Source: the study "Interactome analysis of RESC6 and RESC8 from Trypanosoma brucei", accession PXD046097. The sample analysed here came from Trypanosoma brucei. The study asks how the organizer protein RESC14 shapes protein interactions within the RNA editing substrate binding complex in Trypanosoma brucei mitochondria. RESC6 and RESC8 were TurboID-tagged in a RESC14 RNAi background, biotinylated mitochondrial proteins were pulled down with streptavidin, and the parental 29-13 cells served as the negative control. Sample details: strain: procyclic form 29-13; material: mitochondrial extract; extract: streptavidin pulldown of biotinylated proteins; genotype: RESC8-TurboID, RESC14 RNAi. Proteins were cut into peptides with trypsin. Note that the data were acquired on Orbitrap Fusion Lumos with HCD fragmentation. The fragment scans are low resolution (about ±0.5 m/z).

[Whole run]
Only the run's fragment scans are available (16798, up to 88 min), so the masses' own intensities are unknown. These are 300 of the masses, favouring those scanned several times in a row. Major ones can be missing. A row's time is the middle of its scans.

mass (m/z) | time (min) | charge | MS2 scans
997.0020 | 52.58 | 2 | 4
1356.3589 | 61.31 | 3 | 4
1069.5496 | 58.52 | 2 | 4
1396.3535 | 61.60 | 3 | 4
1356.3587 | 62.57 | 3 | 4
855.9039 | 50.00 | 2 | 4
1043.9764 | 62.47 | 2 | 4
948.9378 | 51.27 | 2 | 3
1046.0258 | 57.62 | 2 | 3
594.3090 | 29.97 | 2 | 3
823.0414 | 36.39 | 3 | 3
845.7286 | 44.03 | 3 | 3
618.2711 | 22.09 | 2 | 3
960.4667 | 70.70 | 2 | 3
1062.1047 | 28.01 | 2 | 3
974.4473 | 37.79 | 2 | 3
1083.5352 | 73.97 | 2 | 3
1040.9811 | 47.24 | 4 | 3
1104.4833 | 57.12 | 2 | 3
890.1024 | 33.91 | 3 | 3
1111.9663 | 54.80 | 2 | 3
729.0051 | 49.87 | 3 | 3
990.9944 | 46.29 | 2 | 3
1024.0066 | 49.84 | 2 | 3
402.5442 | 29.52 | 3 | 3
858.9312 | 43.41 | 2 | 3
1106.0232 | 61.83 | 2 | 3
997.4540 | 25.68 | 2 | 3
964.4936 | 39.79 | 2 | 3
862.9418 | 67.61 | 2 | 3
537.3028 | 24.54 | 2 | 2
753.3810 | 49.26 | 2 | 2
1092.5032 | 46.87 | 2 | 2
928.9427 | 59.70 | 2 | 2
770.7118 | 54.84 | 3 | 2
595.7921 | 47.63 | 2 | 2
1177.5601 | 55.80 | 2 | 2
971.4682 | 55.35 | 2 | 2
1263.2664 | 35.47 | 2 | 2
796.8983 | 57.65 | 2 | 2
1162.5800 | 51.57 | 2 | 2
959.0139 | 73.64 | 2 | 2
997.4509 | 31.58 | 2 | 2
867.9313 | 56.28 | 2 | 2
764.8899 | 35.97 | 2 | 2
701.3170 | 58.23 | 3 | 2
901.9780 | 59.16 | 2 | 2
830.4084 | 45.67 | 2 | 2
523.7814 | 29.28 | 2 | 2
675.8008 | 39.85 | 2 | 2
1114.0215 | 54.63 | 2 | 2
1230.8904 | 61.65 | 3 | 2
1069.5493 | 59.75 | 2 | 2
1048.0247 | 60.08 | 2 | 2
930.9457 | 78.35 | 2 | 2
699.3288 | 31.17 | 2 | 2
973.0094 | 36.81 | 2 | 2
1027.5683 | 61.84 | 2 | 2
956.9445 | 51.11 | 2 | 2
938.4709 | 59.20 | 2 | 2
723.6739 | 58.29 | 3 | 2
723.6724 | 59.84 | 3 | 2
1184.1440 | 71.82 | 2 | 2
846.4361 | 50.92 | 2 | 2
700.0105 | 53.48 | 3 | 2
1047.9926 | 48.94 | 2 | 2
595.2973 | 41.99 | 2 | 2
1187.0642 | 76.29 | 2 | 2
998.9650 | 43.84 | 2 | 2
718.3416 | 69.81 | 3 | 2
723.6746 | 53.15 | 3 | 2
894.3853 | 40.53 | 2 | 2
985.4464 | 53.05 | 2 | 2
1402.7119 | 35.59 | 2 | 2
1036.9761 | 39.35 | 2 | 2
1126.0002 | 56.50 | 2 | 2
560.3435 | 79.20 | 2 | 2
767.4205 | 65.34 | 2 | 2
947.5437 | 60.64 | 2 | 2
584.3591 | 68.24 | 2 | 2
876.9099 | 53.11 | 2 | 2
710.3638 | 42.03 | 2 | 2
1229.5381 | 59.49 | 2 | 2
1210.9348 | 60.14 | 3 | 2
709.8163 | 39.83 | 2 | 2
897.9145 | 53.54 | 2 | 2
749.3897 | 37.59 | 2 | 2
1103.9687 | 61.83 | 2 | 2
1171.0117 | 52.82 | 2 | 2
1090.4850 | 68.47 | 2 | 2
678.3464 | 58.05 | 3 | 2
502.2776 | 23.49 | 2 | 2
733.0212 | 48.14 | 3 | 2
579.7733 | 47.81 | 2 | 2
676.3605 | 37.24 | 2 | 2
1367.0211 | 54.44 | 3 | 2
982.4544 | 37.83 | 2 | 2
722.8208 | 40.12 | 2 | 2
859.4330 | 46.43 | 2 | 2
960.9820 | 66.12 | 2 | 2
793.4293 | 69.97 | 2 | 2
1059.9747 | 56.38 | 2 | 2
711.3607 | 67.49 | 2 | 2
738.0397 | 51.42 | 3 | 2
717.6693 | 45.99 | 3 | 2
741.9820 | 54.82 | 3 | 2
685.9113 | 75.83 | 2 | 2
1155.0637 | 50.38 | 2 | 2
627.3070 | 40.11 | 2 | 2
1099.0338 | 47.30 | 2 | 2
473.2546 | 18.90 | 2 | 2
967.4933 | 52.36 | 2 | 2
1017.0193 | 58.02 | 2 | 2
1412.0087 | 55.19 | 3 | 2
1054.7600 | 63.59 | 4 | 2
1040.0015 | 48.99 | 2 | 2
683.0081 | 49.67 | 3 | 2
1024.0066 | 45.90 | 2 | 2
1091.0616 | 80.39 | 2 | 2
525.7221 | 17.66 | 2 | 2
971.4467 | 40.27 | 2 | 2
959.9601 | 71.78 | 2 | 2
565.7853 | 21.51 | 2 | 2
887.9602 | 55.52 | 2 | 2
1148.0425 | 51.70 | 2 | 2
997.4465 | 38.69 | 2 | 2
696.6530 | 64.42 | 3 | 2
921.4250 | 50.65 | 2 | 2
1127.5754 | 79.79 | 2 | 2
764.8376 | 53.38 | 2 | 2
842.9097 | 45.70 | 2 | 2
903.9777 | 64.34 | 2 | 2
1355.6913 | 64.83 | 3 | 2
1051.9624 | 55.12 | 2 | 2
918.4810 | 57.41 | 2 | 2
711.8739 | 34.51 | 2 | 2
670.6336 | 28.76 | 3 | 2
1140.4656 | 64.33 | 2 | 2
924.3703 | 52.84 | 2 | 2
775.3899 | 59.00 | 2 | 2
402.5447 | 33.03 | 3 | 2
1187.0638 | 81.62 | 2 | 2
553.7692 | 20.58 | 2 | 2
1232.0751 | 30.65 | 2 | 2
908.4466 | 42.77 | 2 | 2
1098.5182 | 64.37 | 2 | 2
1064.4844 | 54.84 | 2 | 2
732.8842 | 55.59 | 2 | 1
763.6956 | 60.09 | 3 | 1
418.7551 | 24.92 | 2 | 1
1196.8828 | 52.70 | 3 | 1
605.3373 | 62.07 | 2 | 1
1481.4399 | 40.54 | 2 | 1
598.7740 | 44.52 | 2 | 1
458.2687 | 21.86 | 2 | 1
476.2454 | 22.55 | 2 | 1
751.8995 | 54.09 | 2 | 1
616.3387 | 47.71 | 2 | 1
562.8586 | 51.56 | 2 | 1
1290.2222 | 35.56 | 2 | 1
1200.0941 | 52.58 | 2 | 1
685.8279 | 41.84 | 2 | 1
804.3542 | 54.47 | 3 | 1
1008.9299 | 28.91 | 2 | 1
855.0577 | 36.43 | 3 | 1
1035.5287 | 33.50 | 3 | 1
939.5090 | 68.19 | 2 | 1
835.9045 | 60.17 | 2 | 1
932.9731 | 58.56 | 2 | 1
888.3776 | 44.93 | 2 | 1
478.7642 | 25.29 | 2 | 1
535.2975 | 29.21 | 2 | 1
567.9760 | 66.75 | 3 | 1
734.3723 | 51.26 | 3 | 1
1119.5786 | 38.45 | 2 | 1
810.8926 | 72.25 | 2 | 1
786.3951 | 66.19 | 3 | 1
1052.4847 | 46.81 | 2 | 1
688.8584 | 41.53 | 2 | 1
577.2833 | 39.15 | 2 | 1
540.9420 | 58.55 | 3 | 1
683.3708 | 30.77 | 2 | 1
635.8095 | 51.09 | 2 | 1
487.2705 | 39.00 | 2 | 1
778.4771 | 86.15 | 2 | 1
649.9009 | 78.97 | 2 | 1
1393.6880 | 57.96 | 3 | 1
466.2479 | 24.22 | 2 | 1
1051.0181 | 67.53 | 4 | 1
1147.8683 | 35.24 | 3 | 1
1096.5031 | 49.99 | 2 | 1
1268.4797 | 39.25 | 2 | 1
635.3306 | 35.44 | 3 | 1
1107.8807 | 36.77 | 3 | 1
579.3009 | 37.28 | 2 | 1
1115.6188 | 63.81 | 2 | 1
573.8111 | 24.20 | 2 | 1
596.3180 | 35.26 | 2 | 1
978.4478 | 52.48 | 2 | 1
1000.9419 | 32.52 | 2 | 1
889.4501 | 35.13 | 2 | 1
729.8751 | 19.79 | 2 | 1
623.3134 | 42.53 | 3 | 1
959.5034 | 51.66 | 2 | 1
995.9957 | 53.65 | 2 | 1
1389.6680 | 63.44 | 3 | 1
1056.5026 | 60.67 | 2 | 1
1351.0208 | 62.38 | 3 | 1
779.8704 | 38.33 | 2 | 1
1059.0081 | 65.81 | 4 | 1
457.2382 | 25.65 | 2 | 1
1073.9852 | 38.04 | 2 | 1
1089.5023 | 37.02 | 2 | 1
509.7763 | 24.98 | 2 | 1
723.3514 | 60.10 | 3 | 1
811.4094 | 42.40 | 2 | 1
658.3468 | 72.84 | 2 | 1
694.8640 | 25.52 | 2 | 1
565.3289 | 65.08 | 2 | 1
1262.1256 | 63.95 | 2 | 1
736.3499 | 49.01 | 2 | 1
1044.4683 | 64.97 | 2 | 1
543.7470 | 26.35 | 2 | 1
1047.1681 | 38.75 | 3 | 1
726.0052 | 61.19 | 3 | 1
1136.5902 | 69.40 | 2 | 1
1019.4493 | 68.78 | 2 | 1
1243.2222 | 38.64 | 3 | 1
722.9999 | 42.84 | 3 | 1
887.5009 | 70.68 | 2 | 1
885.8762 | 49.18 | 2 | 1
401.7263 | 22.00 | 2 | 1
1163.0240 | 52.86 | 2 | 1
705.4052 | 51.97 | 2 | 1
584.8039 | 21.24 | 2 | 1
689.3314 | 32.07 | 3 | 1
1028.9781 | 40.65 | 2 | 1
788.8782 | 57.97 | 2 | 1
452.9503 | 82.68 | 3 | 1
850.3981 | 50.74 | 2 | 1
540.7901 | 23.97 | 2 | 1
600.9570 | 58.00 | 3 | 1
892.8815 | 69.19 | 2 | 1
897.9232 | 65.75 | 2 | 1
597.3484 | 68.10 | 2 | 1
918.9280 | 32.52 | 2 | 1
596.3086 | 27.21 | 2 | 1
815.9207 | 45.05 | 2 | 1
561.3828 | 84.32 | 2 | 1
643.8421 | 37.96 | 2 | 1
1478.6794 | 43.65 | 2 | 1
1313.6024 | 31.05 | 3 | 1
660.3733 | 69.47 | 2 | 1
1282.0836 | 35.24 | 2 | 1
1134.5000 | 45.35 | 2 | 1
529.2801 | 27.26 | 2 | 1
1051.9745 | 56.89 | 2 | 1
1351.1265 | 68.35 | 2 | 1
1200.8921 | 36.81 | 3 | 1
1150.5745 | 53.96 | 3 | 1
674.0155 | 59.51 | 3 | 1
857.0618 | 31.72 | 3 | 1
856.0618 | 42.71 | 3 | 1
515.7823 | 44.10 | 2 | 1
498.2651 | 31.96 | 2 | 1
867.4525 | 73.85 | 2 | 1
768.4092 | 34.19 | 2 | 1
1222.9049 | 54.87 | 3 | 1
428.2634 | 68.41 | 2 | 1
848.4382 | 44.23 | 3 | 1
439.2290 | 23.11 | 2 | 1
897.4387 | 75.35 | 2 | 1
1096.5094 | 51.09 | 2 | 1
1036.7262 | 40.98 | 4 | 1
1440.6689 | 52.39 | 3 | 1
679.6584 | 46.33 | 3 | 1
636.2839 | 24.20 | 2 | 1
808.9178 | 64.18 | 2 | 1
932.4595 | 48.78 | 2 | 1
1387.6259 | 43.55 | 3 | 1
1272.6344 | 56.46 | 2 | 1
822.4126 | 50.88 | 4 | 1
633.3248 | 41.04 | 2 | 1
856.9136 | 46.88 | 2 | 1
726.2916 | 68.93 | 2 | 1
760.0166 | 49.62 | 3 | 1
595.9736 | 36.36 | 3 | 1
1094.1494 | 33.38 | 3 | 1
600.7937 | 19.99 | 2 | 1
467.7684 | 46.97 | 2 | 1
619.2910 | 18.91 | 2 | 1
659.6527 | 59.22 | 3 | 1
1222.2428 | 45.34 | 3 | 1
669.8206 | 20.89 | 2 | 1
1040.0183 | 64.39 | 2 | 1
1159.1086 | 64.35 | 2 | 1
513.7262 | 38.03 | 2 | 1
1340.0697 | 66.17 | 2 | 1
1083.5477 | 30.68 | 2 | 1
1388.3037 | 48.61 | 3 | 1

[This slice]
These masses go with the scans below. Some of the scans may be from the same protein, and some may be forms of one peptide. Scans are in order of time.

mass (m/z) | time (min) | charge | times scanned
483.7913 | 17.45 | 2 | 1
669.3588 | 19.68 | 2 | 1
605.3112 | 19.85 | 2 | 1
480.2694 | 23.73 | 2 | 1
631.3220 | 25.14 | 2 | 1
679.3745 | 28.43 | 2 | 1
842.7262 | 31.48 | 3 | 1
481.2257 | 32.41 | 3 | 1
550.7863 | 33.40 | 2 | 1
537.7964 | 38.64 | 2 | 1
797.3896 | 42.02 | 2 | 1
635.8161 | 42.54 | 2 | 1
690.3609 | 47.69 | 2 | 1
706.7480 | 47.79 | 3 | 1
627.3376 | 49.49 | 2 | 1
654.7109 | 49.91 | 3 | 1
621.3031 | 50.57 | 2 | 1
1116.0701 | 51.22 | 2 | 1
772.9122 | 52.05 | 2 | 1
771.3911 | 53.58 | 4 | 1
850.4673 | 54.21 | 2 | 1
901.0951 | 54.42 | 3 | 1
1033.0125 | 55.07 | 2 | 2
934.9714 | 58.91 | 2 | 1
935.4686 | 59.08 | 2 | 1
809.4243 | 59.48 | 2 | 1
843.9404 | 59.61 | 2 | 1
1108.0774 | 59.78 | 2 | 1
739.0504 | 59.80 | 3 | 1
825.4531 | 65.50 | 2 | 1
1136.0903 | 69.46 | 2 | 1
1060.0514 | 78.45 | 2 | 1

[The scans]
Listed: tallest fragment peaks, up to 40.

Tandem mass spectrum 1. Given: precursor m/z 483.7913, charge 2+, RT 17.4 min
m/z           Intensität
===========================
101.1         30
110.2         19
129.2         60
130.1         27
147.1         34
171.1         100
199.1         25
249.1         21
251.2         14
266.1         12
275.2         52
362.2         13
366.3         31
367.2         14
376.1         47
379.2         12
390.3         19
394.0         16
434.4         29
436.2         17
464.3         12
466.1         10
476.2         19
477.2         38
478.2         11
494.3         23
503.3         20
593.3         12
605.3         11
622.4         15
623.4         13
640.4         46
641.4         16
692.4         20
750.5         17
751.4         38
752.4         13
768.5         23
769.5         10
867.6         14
Labelled peaks: y1 +K 147.1; y2 +K 275.2; y3 +D 390.3; y4 +L 503.3; y5 +H 640.4; y6 +Q 768.5; y7 +V 867.6; y7^2 434.4; b2 +VV 199.1; b4 +QH 464.3; b6 +LD 692.4; y1-H2O 129.2; y5-H2O 622.4; y6-H2O 750.5; y6-NH3 751.4; a2 171.1; immonium H 110.2; y5 M+1 641.4; y6-NH3 M+1 752.4; y6 M+1 769.5
Candidates:
  VVQHLDKK: 99%
Source protein: Electon transport protein SCO1/SCO2, putative (Tb09.160.1140, Q38FS2)

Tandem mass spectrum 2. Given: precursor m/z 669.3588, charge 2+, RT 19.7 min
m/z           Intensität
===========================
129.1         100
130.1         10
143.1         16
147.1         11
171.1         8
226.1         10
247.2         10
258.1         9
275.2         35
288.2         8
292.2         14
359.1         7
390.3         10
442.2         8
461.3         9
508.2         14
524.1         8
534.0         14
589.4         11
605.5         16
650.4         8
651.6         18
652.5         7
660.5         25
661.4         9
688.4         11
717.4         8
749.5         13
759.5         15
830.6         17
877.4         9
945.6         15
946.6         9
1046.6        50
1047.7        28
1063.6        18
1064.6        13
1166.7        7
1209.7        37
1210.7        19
Labelled peaks: y1 +K 147.1; y2 +K 275.2; y3 +D 390.3; y4 +A 461.3; y5 +Q 589.4; y6 +V 688.4; y7 +A 759.5; y8 +A 830.6; y9 +D 945.6; y10 +T 1046.6; y10^2 524.1; y11 +Y 1209.7; y11^2 605.5; b2 +KY 292.2; b4 +TD 508.2; b6 +AA 650.4; b7 +V 749.5; b8 +Q 877.4; b10 +AD 1063.6; y1-H2O 129.1; precursor-H2O^2 660.5; y9 M+1 946.6; y10 M+1 1047.7; b10 M+1 1064.6; y11 M+1 1210.7
Candidates:
  KYTDAAVQADKK: 99%
Source protein: Glucose-regulated protein 78, putative (Tb11.02.5450, Q384Q5)

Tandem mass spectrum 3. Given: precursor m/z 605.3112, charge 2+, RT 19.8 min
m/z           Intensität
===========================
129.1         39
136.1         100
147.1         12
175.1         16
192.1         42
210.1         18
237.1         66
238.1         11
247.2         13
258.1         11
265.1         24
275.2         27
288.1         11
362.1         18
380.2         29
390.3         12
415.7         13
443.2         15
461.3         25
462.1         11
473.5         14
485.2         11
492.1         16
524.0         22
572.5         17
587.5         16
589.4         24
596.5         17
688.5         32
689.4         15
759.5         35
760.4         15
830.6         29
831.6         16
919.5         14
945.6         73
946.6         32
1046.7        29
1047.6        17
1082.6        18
Relative to scan 2, the neutral mass is about 128.10 Da lighter. Shared peaks include scan 2's y4, y5, y6, y7, y8, y9, y10 and y10^2. Shifted by that mass: that scan's b4 to 380.2 (b3 here).
Labelled peaks: y1 +K 147.1; y2 +K 275.2; y3 +D 390.3; y4 +A 461.3; y5 +Q 589.4; y6 +V 688.5; y7 +A 759.5; y8 +A 830.6; y8^2 415.7; y9 +D 945.6; y9^2 473.5; y10 +T 1046.7; y10^2 524.0; b2 +YT 265.1; b3 +D 380.2; y1-H2O 129.1; y2-NH3 258.1; y4-H2O 443.2; b2-H2O 247.2; b3-H2O 362.1; a2 237.1; precursor-H2O^2 596.5; y6 M+1 689.4; y7 M+1 760.4; y8 M+1 831.6; y9 M+1 946.6; y10 M+1 1047.6
Candidates:
  YTDAAVQADKK: 99%
Source protein: Glucose-regulated protein 78, putative (Tb11.02.5450, Q384Q5)

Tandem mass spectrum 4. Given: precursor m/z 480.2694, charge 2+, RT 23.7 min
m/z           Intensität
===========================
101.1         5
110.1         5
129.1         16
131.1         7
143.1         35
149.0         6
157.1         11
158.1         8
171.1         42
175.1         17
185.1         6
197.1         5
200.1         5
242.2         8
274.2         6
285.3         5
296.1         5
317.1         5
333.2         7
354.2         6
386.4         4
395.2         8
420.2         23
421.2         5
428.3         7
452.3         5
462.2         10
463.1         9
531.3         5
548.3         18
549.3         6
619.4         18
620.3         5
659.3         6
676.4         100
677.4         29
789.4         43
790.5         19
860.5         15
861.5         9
Labelled peaks: y1 +R 175.1; y3 +SA 333.2; y4 +S 420.2; y5 +Q 548.3; y6 +A 619.4; y7 +G 676.4; y8 +L 789.4; y9 +A 860.5; b2 +VA 171.1; y1-H2O 157.1; y5-NH3 531.3; y7-NH3 659.3; a2 143.1; y4 M+1 421.2; y5 M+1 549.3; y6 M+1 620.3; y7 M+1 677.4; y8 M+1 790.5; y9 M+1 861.5
Candidates:
  VALGAQSSAR: 99%
Source protein: Uncharacterized protein (Tb09.211.0950, Q38E61)

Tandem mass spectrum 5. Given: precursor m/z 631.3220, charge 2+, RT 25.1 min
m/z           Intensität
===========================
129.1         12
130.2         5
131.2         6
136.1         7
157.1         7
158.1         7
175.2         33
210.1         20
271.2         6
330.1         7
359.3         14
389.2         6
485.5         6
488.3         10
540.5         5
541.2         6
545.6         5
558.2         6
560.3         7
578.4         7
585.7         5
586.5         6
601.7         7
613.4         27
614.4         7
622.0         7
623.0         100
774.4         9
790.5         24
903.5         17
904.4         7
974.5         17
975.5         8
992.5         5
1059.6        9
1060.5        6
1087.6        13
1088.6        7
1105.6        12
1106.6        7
Labelled peaks: y1 +R 175.2; y3 +AL 359.3; y4 +E 488.3; y8 992.5; y9 +L 1105.6; b6 774.4; b7 +E 903.5; b8 +A 974.5; b9 +L 1087.6; y1-H2O 157.1; y2-NH3 271.2; b4-H2O 540.5; b4-NH3 541.2; a1 129.1; a9 1059.6; b7 M+1 904.4; y9 M+1 1106.6
Candidates:
  RLQC[Carbamidomethyl]SEEALR: 99%
Source protein: LysM domain-containing protein (Tb05.45E22.300, Q57Z45)

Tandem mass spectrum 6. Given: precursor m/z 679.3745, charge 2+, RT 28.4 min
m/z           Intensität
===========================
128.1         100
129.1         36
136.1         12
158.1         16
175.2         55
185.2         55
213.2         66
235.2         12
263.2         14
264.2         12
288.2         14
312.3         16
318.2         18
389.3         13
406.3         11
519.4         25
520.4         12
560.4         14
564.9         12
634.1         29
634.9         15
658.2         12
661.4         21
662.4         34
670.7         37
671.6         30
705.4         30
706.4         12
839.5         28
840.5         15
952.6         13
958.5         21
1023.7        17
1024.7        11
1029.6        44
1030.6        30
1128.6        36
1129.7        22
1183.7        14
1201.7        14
Labelled peaks: y1 +R 175.2; y3 +AC[Carbamidomethyl] 406.3; y4 +I 519.4; y6 +GE 705.4; b2 +VL 213.2; b3 +V 312.3; b8 839.5; b9 +I 952.6; b10 +A 1023.7; b11 +C[Carbamidomethyl] 1183.7; y1-NH3 158.1; y2-NH3 318.2; y3-NH3 389.3; y8-NH3 958.5; y10-NH3 1128.6; a2 185.2; precursor-H2O^2 670.7; y6 M+1 706.4; b8 M+1 840.5; b10 M+1 1024.7; y10-NH3 M+1 1129.7
Candidates:
  VLVANRGEIAC[Carbamidomethyl]R: 99%
Source protein: 3-methylcrotonyl-CoA carboxylase, putative (Tb08.10K10.840, Q57YQ4)

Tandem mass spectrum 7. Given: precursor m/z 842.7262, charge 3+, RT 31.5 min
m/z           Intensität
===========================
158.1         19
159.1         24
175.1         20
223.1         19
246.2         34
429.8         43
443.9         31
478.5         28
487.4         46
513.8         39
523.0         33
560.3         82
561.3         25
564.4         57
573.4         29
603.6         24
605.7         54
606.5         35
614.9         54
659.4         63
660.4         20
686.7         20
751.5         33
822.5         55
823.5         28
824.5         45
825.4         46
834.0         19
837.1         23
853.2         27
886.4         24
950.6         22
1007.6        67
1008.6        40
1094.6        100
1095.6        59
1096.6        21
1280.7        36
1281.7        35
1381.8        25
Labelled peaks: y1 +R 175.1; y2 +A 246.2; y6 560.3; y7 +V 659.4; y8 +Y 822.5; y9 +Q 950.6; y10 +G 1007.6; y11 +S 1094.6; y12 +W 1280.7; y13 +T 1381.8; b7 886.4; b7^2 443.9; b8^2 +S 487.4; b9^2 +A 523.0; b10^2 +T 573.4; b15^2 853.2; y1-NH3 158.1; b11-H2O^2 614.9; b13-H2O^2 751.5; b12^3 or b8-H2O^2 478.5; precursor-H2O^3 837.1; immonium W 159.1; y6 M+1 561.3; y7 M+1 660.4; y8 M+1 823.5; y10 M+1 1008.6; y11 M+1 1095.6; y12 M+1 1281.7
Candidates:
  NNYRNAH[Oxidation]SATTWSGQYVGGAEAR: 65%
Source protein: Streptavidin (P22629, Streptomyces avidinii), a common contaminant, if the peptide is right

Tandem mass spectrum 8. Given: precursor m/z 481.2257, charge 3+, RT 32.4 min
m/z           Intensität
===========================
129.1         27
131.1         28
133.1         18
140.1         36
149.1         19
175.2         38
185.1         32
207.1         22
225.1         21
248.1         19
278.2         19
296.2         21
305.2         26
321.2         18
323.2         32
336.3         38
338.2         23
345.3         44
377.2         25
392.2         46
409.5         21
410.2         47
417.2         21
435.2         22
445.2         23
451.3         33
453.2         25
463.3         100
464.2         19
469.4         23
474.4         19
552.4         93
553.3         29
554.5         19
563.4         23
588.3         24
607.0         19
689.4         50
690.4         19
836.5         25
Labelled peaks: y1 +R 175.2; y2 +Y 338.2; y3 +I 451.3; y4 +T 552.4; y5 +H 689.4; y5^2 345.3; y6 +F 836.5; y8^2 +C[Carbamidomethyl]E 563.4; y9^2 +S 607.0; b6^2 377.2; y2-NH3 321.2; y7-H2O^2 474.4; b5-H2O 588.3; y4 M+1 553.3; y5 M+1 690.4
Candidates:
  QTSC[Carbamidomethyl]EFHTIYR: 99%
Source protein: LysM domain-containing protein (Tb05.45E22.300, Q57Z45)

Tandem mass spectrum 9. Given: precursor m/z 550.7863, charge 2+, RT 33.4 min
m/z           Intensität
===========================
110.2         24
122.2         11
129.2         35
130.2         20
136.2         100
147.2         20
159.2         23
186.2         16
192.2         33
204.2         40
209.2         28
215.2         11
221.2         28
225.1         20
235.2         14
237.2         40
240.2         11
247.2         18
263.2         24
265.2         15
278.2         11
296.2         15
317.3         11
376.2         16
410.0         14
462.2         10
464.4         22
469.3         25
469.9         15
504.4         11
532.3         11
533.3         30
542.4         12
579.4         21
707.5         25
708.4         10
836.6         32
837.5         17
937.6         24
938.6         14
Labelled peaks: y1 +K 147.2; y2 +G 204.2; y3 +L 317.3; y4 +F 464.4; y5 +D 579.4; y6 +K 707.5; y7 +E 836.6; y8 +T 937.6; b2 +YT 265.2; y1-H2O 129.2; y2-H2O 186.2; b2-H2O 247.2; b3-H2O 376.2; b4-H2O 504.4; a2 237.2; y6 M+1 708.4; y7 M+1 837.5; y8 M+1 938.6
Candidates:
  YTEKDFLGK: 99%
Source protein: Electon transport protein SCO1/SCO2, putative (Tb09.160.1140, Q38FS2)

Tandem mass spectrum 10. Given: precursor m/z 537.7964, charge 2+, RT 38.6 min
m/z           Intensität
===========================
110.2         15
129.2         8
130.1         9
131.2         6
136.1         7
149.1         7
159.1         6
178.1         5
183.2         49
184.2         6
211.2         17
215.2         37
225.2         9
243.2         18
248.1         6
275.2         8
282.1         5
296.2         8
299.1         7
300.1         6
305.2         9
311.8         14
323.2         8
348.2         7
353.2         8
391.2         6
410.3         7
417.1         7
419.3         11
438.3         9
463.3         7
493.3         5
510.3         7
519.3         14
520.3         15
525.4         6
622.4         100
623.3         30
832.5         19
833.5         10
Labelled peaks: y3 +AGK 275.2; y4 +Y 438.3; y5 +S 525.4; y6 +P 622.4; y6^2 311.8; y8 +PI 832.5; b2 +LE 243.2; y1-H2O 129.2; y1-NH3 130.1; b2-H2O 225.2; b3-NH3 323.2; a2 215.2; immonium Y 136.1; y6 M+1 623.3; y8 M+1 833.5
Candidates:
  LEPIPSYAGK: 98%
Source protein: LysM domain-containing protein (Tb05.45E22.300, Q57Z45)

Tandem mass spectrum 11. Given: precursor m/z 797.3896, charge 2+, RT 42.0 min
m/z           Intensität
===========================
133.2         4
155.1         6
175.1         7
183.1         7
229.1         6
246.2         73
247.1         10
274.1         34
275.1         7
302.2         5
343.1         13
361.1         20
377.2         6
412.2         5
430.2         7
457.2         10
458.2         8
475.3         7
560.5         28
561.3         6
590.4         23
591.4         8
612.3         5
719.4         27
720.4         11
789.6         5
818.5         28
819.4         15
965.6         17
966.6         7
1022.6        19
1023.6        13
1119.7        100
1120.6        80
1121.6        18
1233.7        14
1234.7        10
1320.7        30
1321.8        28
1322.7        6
Labelled peaks: y1 +R 175.1; y3 +TT 377.2; y6 +GGV 590.4; y7 +E 719.4; y8 +V 818.5; y9 +F 965.6; y10 +G 1022.6; y11 +P 1119.7; y11^2 560.5; y12 +N 1233.7; y13 +S 1320.7; b2 +C[Carbamidomethyl]L 274.1; b3 +S 361.1; b4 +N 475.3; b3-H2O 343.1; b4-H2O 457.2; b6-NH3 612.3; a1 133.2; a2 246.2; y6 M+1 591.4; y7 M+1 720.4; y8 M+1 819.4; y9 M+1 966.6; y10 M+1 1023.6; y11 M+1 1120.6; y12 M+1 1234.7; y13 M+1 1321.8
Candidates:
  C[Carbamidomethyl]LSNPGFVEGGVTTR: 99%
Source protein: 3-methylcrotonyl-CoA carboxylase, putative (Tb08.10K10.840, Q57YQ4)

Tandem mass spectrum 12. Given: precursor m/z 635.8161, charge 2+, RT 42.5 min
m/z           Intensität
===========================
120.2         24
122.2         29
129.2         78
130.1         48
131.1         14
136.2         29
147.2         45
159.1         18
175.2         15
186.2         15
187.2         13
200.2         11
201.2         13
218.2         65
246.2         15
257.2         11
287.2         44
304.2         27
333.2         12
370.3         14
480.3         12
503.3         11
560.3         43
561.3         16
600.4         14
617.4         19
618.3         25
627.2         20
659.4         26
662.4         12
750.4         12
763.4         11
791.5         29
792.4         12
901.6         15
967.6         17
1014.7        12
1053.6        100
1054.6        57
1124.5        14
Labelled peaks: y1 +K 147.2; y2 +A 218.2; y3 +D 333.2; y4 +F 480.3; y8 967.6; b2 +FR 304.2; b5 +PFN 662.4; b6 +E 791.5; b8 +FD 1053.6; b9 +A 1124.5; y1-H2O 129.2; y2-H2O 200.2; y2-NH3 201.2; b2-NH3 287.2; b6 M+1 792.4; b8 M+1 1054.6
Candidates:
  FRPFNEFDAK: 99%
Source protein: LysM domain-containing protein (Tb05.45E22.300, Q57Z45)

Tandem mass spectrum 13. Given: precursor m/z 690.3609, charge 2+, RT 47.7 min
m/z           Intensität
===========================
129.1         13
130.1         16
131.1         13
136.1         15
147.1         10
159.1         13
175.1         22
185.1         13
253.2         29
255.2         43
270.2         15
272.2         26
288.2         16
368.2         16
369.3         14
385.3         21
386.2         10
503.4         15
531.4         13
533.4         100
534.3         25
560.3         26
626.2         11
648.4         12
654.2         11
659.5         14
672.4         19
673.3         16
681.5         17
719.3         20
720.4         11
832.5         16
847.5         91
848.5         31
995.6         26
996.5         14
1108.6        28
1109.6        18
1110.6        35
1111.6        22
Labelled peaks: y1 +R 175.1; y2 +P 272.2; y4 +FN 533.4; y5 +D 648.4; y6 +A 719.3; y7 +L 832.5; y8 +Y 995.6; y9 +D 1110.6; b2 +IR 270.2; b3 +D 385.3; b7 847.5; b9 +FN 1108.6; y2-NH3 255.2; b2-NH3 253.2; b4-NH3 531.4; b3-NH3 or y3-H2O 368.2; precursor-H2O^2 681.5; immonium Y 136.1; y4 M+1 534.3; y6 M+1 720.4; b7 M+1 848.5; y8 M+1 996.5; b9 M+1 1109.6; y9 M+1 1111.6
Candidates:
  IRDYLADFNPR: 99%
Source protein: Electon transport protein SCO1/SCO2, putative (Tb09.160.1140, Q38FS2)

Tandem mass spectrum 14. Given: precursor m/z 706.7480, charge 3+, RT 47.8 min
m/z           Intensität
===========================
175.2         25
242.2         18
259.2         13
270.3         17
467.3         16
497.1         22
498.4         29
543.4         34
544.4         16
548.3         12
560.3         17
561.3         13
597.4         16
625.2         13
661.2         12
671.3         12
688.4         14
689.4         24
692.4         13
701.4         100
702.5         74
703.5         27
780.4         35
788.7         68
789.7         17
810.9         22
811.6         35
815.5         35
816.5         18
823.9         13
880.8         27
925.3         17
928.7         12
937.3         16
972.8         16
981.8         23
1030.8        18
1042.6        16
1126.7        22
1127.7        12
Labelled peaks: y1 +R 175.2; y5 543.4; y11 1126.7; y15^2 810.9; y17^2 +VE 925.3; y18^2 +L 981.8; b2 +RL 270.3; b4 +VE 498.4; b8^2 497.1; b14^2 788.7; b15^2 +A 823.9; b16^2 +L 880.8; b17^2 +L 937.3; b17^3 625.2; a2 242.2; b18^2 or y18-H2O^2 972.8; y5 M+1 544.4; y11 M+1 1127.7
Candidates:
  RLVEPQLRPQAATDALLAR: 99%
Source protein: LysM domain-containing protein (Tb05.45E22.300, Q57Z45)

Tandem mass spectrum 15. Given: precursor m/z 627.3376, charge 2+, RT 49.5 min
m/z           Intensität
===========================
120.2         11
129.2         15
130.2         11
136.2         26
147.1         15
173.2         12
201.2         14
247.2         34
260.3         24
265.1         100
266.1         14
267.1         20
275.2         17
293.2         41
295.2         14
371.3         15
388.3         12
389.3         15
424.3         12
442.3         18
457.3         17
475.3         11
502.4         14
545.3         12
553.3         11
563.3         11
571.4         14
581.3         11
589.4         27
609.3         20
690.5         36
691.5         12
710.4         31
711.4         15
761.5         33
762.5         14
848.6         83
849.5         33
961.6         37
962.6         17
Labelled peaks: y1 +K 147.1; y2 +L 260.3; y3 +E 389.3; y4 +L 502.4; y5 +S 589.4; y5^2 295.2; y6 +T 690.5; y7 +A 761.5; y8 +S 848.6; y9 +L 961.6; b2 +EY 293.2; y1-H2O 129.2; y3-H2O 371.3; y5-H2O 571.4; b2-H2O 275.2; b3-H2O 388.3; b4-H2O 475.3; a2 265.1; immonium Y 136.2; y6 M+1 691.5; y7 M+1 762.5; y8 M+1 849.5; y9 M+1 962.6
Candidates:
  EYLSATSLELK: 99%
Source protein: Uncharacterized protein (Tb09.211.0950, Q38E61)

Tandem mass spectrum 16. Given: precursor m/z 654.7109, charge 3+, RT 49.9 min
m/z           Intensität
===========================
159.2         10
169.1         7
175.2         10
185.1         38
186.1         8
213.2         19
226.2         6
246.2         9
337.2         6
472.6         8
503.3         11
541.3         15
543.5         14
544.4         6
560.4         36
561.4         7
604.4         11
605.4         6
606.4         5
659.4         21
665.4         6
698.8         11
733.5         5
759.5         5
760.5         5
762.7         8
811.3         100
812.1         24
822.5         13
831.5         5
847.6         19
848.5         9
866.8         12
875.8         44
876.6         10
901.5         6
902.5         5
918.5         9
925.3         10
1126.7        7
Compared with scan 14, this peptide measures about 156.11 Da lighter. Shared peaks include scan 14's y1, y5, y11, y15^2 and y17^2.
Labelled peaks: y1 +R 175.2; y2 +A 246.2; y5 +ALL 543.5; y7 +TD 759.5; y9 +AA 901.5; y11 +PQ 1126.7; y13^2 +LR 698.8; y14^2 +Q 762.7; y15^2 +P 811.3; y15^3 541.3; y16^2 +E 875.8; y17^2 +V 925.3; b2 +LV 213.2; a2 185.1; y5 M+1 544.4
Candidates:
  LVEPQLRPQAATDALLAR: 99%
Source protein: LysM domain-containing protein (Tb05.45E22.300, Q57Z45)

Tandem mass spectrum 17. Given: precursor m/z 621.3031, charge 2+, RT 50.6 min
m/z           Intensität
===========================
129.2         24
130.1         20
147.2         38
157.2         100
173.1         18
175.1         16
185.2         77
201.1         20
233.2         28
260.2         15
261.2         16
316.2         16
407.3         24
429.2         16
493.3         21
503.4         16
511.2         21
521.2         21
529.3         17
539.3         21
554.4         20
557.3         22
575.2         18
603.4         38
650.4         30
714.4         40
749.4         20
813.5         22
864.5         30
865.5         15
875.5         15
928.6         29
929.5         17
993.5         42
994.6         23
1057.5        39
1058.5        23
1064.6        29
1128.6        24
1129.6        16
Labelled peaks: y1 +K 147.2; y2 +L 260.2; y3 +F 407.3; y4 +M[Oxidation] 554.4; y5 +C[Carbamidomethyl] 714.4; y6 +V 813.5; y7 +D 928.6; y8 +E 1057.5; y8^2 529.3; y9 +A 1128.6; b2 +LA 185.2; b4 +ED 429.2; y1-H2O 129.2; a2 157.2; y7 M+1 929.5; y8 M+1 1058.5; y9 M+1 1129.6
Candidates:
  LAEDVC[Carbamidomethyl]M[Oxidation]FLK: 99%
Source protein: LysM domain-containing protein (Tb05.45E22.300, Q57Z45)

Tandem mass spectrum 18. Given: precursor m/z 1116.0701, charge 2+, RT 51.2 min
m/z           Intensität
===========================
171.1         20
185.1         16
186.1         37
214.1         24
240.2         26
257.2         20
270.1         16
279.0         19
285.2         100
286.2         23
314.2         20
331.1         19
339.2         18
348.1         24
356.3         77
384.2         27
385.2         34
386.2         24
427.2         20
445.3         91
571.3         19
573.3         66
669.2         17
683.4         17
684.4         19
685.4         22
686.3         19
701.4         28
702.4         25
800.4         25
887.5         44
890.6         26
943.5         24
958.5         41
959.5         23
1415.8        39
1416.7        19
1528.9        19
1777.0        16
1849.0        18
Labelled peaks: y3 +SEI 348.1; y4 +P 445.3; y5 +K 573.3; y6 +Q 701.4; y7 +V 800.4; y8 +S 887.5; y9 +A 958.5; y13 1415.8; y14 +L 1528.9; y16 +TM[Oxidation] 1777.0; b2 +VA 171.1; b3 +N 285.2; b4 +V 384.2; y6-H2O 683.4; y6-NH3 684.4; b7-H2O 685.4; a3 257.2; a4 356.3; a5 or y4-H2O 427.2; y9 M+1 959.5; y13 M+1 1416.7
Candidates:
  VANVATM[Oxidation]LDENVASVQKPSEI: 99%
Source protein: Electon transport protein SCO1/SCO2, putative (Tb09.160.1140, Q38FS2)

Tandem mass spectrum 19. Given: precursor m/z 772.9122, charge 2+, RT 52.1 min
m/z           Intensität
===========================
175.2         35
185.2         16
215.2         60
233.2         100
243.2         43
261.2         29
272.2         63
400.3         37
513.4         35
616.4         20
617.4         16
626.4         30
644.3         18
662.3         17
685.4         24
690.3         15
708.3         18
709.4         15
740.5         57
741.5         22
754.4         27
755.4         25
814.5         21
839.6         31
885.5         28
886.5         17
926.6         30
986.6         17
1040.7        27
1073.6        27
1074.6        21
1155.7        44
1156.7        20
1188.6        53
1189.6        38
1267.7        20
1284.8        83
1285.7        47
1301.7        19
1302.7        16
Labelled peaks: y1 +R 175.2; y2 +P 272.2; y3 +Q 400.3; y4 +L 513.4; y5 +L 626.4; y6 +N 740.5; y7 +V 839.6; y8 +S 926.6; y9 +N 1040.7; y10 +D 1155.7; y11 +E 1284.8; b2 +FI 261.2; y11-NH3 1267.7; b2-H2O 243.2; a2 233.2; y6 M+1 741.5; y10 M+1 1156.7; y11 M+1 1285.7
Candidates:
  FIEDNSVNLLQPR: 99%
Source protein: 3-methylcrotonyl-CoA carboxylase, putative (Tb08.10K10.840, Q57YQ4)

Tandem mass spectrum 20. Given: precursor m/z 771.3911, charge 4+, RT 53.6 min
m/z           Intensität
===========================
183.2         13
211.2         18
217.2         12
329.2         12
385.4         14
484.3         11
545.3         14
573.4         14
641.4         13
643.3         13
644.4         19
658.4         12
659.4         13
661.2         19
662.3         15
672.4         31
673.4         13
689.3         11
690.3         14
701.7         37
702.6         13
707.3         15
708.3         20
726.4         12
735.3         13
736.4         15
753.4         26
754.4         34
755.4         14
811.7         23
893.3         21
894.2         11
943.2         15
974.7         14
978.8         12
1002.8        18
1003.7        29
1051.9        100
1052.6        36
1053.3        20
Labelled peaks: y4 484.3; y14^2 811.7; y15^2 +Y 893.3; y16^2 +Y 974.7; y18^3 +PG 701.7; b6 573.4; b7 +V 672.4; y3-H2O 329.2; a2 217.2; a6 545.3; y17^2 or b19^2 1002.8; y18^2 or b20^2 1051.9; b7 M+1 673.4
Candidates:
  IMEAAGVPIVPGYYGEDQNPDRLLHEAK: 90%
Source protein: 3-methylcrotonyl-CoA carboxylase, putative (Tb08.10K10.840, Q57YQ4)

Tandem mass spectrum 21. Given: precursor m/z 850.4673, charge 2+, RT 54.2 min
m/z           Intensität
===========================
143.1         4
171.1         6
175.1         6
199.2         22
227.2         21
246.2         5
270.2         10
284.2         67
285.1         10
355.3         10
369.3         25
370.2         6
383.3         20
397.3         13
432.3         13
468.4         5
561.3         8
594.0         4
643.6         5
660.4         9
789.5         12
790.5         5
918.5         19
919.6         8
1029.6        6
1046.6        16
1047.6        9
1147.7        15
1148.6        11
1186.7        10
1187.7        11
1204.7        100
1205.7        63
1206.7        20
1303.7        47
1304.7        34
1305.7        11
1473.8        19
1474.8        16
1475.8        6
Labelled peaks: y1 +R 175.1; y2 +A 246.2; y4 +SV 432.3; y5 +E 561.3; y6 +V 660.4; y7 +E 789.5; y8 +E 918.5; y9 +Q 1046.6; y10 +T 1147.7; y11 +G 1204.7; y12 +V 1303.7; y14 +GL 1473.8; b2 +IL 227.2; b3 +G 284.2; b4 +L 397.3; y9-NH3 1029.6; y11-H2O 1186.7; y11-NH3 1187.7; y11-H2O^2 594.0; a2 199.2; a4 369.3; a5 468.4; y7 M+1 790.5; y8 M+1 919.6; y9 M+1 1047.6; y10 M+1 1148.6; y11 M+1 1205.7; y12 M+1 1304.7; y14 M+1 1474.8
Candidates:
  ILGLVGTQEEVESVAR: 99%
Source protein: Electon transport protein SCO1/SCO2, putative (Tb09.160.1140, Q38FS2)

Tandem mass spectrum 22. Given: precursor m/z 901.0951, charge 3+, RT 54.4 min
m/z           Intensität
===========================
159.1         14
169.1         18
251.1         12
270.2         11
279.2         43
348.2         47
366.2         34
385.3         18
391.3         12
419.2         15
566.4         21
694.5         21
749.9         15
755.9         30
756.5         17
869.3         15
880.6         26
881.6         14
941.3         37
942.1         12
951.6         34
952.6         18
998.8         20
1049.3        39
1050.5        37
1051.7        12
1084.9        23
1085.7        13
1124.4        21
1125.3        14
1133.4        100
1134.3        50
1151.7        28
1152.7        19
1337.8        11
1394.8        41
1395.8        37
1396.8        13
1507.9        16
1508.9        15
Labelled peaks: y4 566.4; y5 +K 694.5; y6 +W 880.6; y7 +A 951.6; y9 +TV 1151.7; y10 +W 1337.8; y11 +G 1394.8; y12 +L 1507.9; y15^2 +GTA 869.3; y17^2 +GS 941.3; y18^2 +D 998.8; y19^2 +T 1049.3; y20^2 +A 1084.9; y21^2 +P 1133.4; y21^3 755.9; b2 +YD 279.2; b3 +S 366.2; y21-H2O^2 1124.4; b3-H2O 348.2; b4-H2O 419.2; a2 251.1; immonium W 159.1; y6 M+1 881.6; y7 M+1 952.6; y9 M+1 1152.7; y11 M+1 1395.8; y12 M+1 1508.9
Candidates:
  YDSAPATDGSGTALGWTVAWKNNYR: 99%
Source protein: Streptavidin (P22629, Streptomyces avidinii), a common contaminant

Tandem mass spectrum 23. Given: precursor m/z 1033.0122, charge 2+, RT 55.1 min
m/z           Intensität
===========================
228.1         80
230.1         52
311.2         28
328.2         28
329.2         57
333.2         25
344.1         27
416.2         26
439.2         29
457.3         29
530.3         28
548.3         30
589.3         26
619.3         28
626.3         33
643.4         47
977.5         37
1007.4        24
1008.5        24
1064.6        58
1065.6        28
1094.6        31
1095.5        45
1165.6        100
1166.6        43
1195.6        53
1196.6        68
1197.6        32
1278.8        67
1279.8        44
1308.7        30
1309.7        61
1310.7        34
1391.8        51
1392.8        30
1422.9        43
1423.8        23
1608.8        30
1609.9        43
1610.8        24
Labelled peaks: no ion series assigned
Candidates: unknown

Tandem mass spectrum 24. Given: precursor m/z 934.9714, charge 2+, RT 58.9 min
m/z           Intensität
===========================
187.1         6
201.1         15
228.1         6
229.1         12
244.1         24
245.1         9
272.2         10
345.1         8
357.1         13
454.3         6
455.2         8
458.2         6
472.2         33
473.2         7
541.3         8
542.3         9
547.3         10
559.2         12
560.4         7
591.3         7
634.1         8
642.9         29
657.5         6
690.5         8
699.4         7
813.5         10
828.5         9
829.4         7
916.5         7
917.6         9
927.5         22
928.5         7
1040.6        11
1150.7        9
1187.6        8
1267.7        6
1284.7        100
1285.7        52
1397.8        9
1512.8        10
Labelled peaks: y2 +PR 272.2; y4 +QF 547.3; y6 +HE 813.5; y7 +N 927.5; y8 +I 1040.6; y9 +F 1187.6; y10 +P 1284.7; y10^2 642.9; y11 +L 1397.8; y11^2 699.4; y12 +D 1512.8; b2 +DL 229.1; b3 +Q 357.1; b4 +D 472.2; y10-NH3 1267.7; y10-H2O^2 634.1; y11-H2O^2 690.5; b4-H2O 454.3; b4-NH3 455.2; a2 201.1; b4 M+1 473.2; y7 M+1 928.5; y10 M+1 1285.7
Candidates:
  DLQDLPFINHEQFPR: 99%
Source protein: LysM domain-containing protein (Tb05.45E22.300, Q57Z45)

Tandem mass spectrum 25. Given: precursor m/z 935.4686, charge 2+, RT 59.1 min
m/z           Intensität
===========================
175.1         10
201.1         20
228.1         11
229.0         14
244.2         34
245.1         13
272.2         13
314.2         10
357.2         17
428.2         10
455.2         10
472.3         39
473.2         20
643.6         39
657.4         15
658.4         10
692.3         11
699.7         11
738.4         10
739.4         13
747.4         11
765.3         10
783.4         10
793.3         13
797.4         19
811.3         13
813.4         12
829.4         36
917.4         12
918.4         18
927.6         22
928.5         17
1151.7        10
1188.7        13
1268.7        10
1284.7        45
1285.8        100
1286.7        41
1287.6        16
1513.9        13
Compared with scan 24, the neutral mass is about 0.99 Da heavier. Shared peaks include that scan's b2, b3, b4, y2 and y6.
Labelled peaks: y1 +R 175.1; y2 +P 272.2; y6 813.4; y7 +N[Deamidated] 928.5; y9 +FI 1188.7; y10 +P 1285.8; y10^2 643.6; y12 +DL 1513.9; b2 +DL 229.0; b3 +Q 357.2; b4 +D 472.3; b7 +LPF 829.4; y10-NH3 1268.7; b4-NH3 455.2; a2 201.1; y10 M+1 1286.7
Candidates:
  DLQDLPFIN[Deamidated]HEQFPR: 85%
Source protein: LysM domain-containing protein (Tb05.45E22.300, Q57Z45)

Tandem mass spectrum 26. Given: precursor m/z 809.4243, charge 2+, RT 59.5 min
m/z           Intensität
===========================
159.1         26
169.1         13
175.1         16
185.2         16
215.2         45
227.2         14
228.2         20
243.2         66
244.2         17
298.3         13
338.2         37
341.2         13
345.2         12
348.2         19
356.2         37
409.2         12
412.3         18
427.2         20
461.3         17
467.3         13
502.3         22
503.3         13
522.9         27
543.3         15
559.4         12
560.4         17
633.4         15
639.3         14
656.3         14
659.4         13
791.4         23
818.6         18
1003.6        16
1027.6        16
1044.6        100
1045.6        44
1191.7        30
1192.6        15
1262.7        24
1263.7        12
Labelled peaks: y4 502.3; y5 +M 633.4; y7 +NA 818.6; y9 +PE 1044.6; y9^2 522.9; y10 +F 1191.7; y11 +A 1262.7; b2 +EL 243.2; b3 +L 356.2; b4 +A 427.2; y9-NH3 1027.6; b3-H2O 338.2; b4-H2O 409.2; a2 215.2; y9 M+1 1045.6; y10 M+1 1192.6; y11 M+1 1263.7
Candidates:
  ELLAFPENAMLQNK: 99%
Source protein: Uncharacterized protein (Tb09.211.1880, Q38DW6)

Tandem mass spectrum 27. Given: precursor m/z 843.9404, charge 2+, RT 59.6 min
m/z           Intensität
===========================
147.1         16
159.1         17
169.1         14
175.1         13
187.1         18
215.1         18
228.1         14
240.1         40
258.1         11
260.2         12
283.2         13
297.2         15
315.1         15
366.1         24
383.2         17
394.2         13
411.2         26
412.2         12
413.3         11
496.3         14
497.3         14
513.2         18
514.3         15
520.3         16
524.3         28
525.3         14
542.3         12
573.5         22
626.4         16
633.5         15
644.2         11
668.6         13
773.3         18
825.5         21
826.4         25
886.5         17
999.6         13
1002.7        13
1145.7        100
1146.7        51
Labelled peaks: y1 +K 147.1; y2 +L 260.2; y4 +FI 520.3; y5 +I 633.5; y8^2 +END 496.3; y10 +PG 1145.7; y10^2 573.5; b2 +EQ 258.1; b3 +G 315.1; b5 +NL 542.3; b8 +PGE 825.5; b2-H2O 240.1; b3-H2O 297.2; b4-H2O 411.2; b5-H2O 524.3; y10 M+1 1146.7
Candidates:
  EQGNLPGENDIFILK: 99%
Source protein: Dynein heavy chain, putative (Tb11.02.0760, Q386I6)

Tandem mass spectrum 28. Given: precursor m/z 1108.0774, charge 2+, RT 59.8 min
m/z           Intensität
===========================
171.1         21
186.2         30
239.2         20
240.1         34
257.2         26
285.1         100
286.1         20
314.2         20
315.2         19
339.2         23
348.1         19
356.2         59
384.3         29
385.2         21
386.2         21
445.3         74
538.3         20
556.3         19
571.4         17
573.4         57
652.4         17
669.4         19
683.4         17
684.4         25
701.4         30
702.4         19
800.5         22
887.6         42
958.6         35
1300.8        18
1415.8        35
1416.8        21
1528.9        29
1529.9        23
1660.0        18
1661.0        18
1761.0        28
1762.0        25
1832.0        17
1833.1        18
Against scan 18, the neutral mass is about 15.99 Da lighter. Shared peaks include that scan's y3, y4, y5, y6, y8, y9, y13 and y14. Moved by the same mass: scan 18's y16 to 1761.0.
Labelled peaks: y3 +SEI 348.1; y4 +P 445.3; y5 +K 573.4; y6 +Q 701.4; y8 +SV 887.6; y9 +A 958.6; y12 +ENV 1300.8; y13 +D 1415.8; y14 +L 1528.9; y15 +M 1660.0; y16 +T 1761.0; y17 +A 1832.0; b2 +VA 171.1; b3 +N 285.1; b4 +V 384.3; b6 +AT 556.3; y6-H2O 683.4; y6-NH3 684.4; b6-H2O 538.3; b7-H2O 669.4; a3 257.2; a4 356.2; b8 or y7 800.5; y13 M+1 1416.8; y14 M+1 1529.9; y15 M+1 1661.0; y16 M+1 1762.0; y17 M+1 1833.1
Candidates:
  VANVATMLDENVASVQKPSEI: 99%
Source protein: Electon transport protein SCO1/SCO2, putative (Tb09.160.1140, Q38FS2)

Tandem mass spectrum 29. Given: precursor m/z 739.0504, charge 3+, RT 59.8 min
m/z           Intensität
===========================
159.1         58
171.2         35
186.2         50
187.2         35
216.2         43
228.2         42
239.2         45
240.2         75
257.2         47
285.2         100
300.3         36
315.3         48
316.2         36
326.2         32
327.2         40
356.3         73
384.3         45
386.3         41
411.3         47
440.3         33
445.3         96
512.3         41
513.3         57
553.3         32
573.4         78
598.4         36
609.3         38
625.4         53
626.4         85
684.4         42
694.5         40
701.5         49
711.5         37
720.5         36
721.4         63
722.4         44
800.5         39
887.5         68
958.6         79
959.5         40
The same neutral mass as scan 28, in a different charge state and at about the same time. The peaks in common include that scan's b2, b3, b4, y4, y5, y6, y8 and y9.
Labelled peaks: y4 445.3; y5 +K 573.4; y6 +Q 701.5; y8 +SV 887.5; y9 +A 958.6; b2 +VA 171.2; b3 +N 285.2; b4 +V 384.3; a3 257.2; y7 or b8 800.5; y9 M+1 959.5
Candidates:
  VANVATMLDENVASVQKPSEI: 90%
Source protein: Electon transport protein SCO1/SCO2, putative (Tb09.160.1140, Q38FS2)

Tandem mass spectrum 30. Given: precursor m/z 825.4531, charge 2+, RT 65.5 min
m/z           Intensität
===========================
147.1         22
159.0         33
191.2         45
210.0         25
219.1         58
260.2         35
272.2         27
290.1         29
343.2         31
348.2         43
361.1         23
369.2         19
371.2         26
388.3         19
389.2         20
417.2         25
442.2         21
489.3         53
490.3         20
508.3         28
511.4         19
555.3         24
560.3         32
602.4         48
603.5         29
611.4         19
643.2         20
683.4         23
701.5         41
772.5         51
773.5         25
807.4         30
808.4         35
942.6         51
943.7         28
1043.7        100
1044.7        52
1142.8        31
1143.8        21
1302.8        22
Labelled peaks: y1 +K 147.1; y2 +I 260.2; y3 +Q 388.3; y4 +T 489.3; y5 +L 602.4; y6 +V 701.5; y7 +A 772.5; y9 +GL 942.6; y10 +T 1043.7; y11 +V 1142.8; y12 +C[Carbamidomethyl] 1302.8; b2 +FA 219.1; b3 +E 348.2; b4 +C[Carbamidomethyl] 508.3; y3-NH3 371.2; y6-H2O 683.4; a2 191.2; y7 M+1 773.5; y9 M+1 943.7; y10 M+1 1044.7; y11 M+1 1143.8
Candidates:
  FAEC[Carbamidomethyl]VTGLAVLTQIK: 99%
Source protein: Uncharacterized protein (Tb09.211.0950, Q38E61)

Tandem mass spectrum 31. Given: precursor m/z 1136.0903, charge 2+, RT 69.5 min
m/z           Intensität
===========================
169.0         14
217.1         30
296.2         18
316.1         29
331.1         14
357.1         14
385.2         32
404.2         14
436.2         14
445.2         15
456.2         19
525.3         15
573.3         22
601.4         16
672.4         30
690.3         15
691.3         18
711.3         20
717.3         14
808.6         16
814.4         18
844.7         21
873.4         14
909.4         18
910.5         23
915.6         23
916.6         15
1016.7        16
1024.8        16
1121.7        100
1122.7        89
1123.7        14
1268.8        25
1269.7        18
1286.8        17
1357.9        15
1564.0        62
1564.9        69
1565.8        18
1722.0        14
Labelled peaks: y8 814.4; y10 +PL 1024.8; y11 +P 1121.7; y12 +F 1268.8; y15 +PVV 1564.0; y17 +SA 1722.0; b2 +SE 217.1; b3 +V 316.1; y4-H2O 331.1; y9-H2O 909.4; y9-NH3 910.5; b4-H2O 385.2; b7-H2O 690.3; y11 M+1 1122.7; y12 M+1 1269.7; y15 M+1 1564.9
Candidates:
  SEVSFSAPVVFPPLHQVTAATS: 90%
Source protein: Uncharacterized protein (Tb09.211.2670, Q38DN7)

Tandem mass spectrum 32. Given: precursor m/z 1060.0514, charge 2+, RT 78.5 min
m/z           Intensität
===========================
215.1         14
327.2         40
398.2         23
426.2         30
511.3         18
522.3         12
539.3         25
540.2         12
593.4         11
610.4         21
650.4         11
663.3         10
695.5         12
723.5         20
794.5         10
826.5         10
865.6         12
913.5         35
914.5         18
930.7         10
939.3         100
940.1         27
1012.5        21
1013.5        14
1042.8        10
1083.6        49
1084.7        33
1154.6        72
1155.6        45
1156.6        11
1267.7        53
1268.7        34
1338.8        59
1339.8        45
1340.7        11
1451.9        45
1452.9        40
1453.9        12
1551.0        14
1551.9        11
Labelled peaks: y5 663.3; y6 +Y 826.5; y7 +S 913.5; y8 +V 1012.5; y9 +A 1083.6; y10 +A 1154.6; y11 +L 1267.7; y12 +A 1338.8; y13 +L 1451.9; y14 +V 1551.0; y17^2 +PNN[Deamidated] 939.3; b6-H2O 650.4; a2 215.1; y7 M+1 914.5; y8 M+1 1013.5; y9 M+1 1084.7; y10 M+1 1155.6; y11 M+1 1268.7; y12 M+1 1339.8; y13 M+1 1452.9
Candidates:
  EIPNN[Deamidated]VLALAAVSYLC[Carbamidomethyl]SQR: 55%
  EIPN[Deamidated]NVLALAAVSYLC[Carbamidomethyl]SQR: 35%
These differ only in where the modification sits.
Source protein: 3-methylcrotonyl-CoA carboxylase, putative (Tb08.10K10.840, Q57YQ4)

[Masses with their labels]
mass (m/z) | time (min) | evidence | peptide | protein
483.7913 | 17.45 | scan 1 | VVQHLDKK | Electon transport protein SCO1/SCO2, putative (Q38FS2)
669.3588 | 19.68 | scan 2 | KYTDAAVQADKK | Glucose-regulated protein 78, putative (Q384Q5)
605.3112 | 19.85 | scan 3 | YTDAAVQADKK | Glucose-regulated protein 78, putative (Q384Q5)
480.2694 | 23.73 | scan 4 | VALGAQSSAR | Uncharacterized protein (Q38E61)
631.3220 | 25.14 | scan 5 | RLQC[Carbamidomethyl]SEEALR | Tb05.45E22.300
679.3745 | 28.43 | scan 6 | VLVANRGEIAC[Carbamidomethyl]R | Tb08.10K10.840
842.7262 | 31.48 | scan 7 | NNYRNAH[Oxidation]SATTWSGQYVGGAEAR (uncertain) | Streptavidin (P22629) of Streptomyces avidinii, a contaminant, if the peptide is right
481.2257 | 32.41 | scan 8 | QTSC[Carbamidomethyl]EFHTIYR | Tb05.45E22.300
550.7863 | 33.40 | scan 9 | YTEKDFLGK | Electon transport protein SCO1/SCO2, putative (Q38FS2)
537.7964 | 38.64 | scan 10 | LEPIPSYAGK | Tb05.45E22.300
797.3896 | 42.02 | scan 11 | C[Carbamidomethyl]LSNPGFVEGGVTTR | Tb08.10K10.840
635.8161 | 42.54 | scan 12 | FRPFNEFDAK | Tb05.45E22.300
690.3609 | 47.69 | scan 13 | IRDYLADFNPR | Electon transport protein SCO1/SCO2, putative (Q38FS2)
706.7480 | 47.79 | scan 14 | RLVEPQLRPQAATDALLAR | Tb05.45E22.300
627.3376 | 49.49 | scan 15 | EYLSATSLELK | Uncharacterized protein (Q38E61)
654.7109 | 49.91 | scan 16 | LVEPQLRPQAATDALLAR | Tb05.45E22.300
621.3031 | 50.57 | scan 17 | LAEDVC[Carbamidomethyl]M[Oxidation]FLK | Tb05.45E22.300
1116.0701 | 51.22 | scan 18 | VANVATM[Oxidation]LDENVASVQKPSEI | Electon transport protein SCO1/SCO2, putative (Q38FS2)
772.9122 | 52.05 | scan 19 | FIEDNSVNLLQPR | Tb08.10K10.840
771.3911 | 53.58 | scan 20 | IMEAAGVPIVPGYYGEDQNPDRLLHEAK | Tb08.10K10.840
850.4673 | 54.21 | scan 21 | ILGLVGTQEEVESVAR | Electon transport protein SCO1/SCO2, putative (Q38FS2)
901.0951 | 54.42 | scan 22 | YDSAPATDGSGTALGWTVAWKNNYR | Streptavidin (P22629) of Streptomyces avidinii, a contaminant
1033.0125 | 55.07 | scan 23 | unknown | -
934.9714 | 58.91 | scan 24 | DLQDLPFINHEQFPR | Tb05.45E22.300
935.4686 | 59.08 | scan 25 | DLQDLPFIN[Deamidated]HEQFPR | Tb05.45E22.300
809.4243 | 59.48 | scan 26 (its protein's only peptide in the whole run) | ELLAFPENAMLQNK | Uncharacterized protein (Q38DW6) (rests on one peptide)
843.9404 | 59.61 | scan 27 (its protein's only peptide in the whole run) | EQGNLPGENDIFILK | Dynein heavy chain, putative (Q386I6) (rests on one peptide)
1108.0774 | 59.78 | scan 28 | VANVATMLDENVASVQKPSEI | Electon transport protein SCO1/SCO2, putative (Q38FS2)
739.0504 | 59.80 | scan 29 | VANVATMLDENVASVQKPSEI | Electon transport protein SCO1/SCO2, putative (Q38FS2)
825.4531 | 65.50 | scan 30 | FAEC[Carbamidomethyl]VTGLAVLTQIK | Uncharacterized protein (Q38E61)
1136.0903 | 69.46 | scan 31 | SEVSFSAPVVFPPLHQVTAATS | Uncharacterized protein (Q38DN7)
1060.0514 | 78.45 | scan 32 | EIPNN[Deamidated]VLALAAVSYLC[Carbamidomethyl]SQR (site uncertain) | Tb08.10K10.840

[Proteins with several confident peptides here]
- Scans 1, 9, 13, 18, 21, 28 and 29: 5 peptides of Electon transport protein SCO1/SCO2, putative (Tb09.160.1140, Q38FS2). These scans cover residues 128-136, 161-168, 191-217 and 303-323 of its 323 residues.
- Scans 2 and 3: 2 peptides of Glucose-regulated protein 78, putative (Tb11.02.5450, Q384Q5). These scans cover residues 105-116 of its 653 residues.
- Scans 4, 15 and 30: 3 peptides of Uncharacterized protein (Tb09.211.0950, Q38E61). These scans cover residues 495-504, 778-792 and 805-815 of its 966 residues.
- Scans 5, 8, 10, 12, 14, 16, 17, 24 and 25: 8 peptides of LysM domain-containing protein (Tb05.45E22.300, Q57Z45). These scans cover residues 101-110, 189-198, 260-269, 426-436, 630-639, 665-683 and 796-810 of its 817 residues.
- Scans 6, 11, 19, 20 and 32: 5 peptides of 3-methylcrotonyl-CoA carboxylase, putative (Tb08.10K10.840, Q57YQ4). These scans cover residues 15-26, 132-159 and 446-492 of its 678 residues.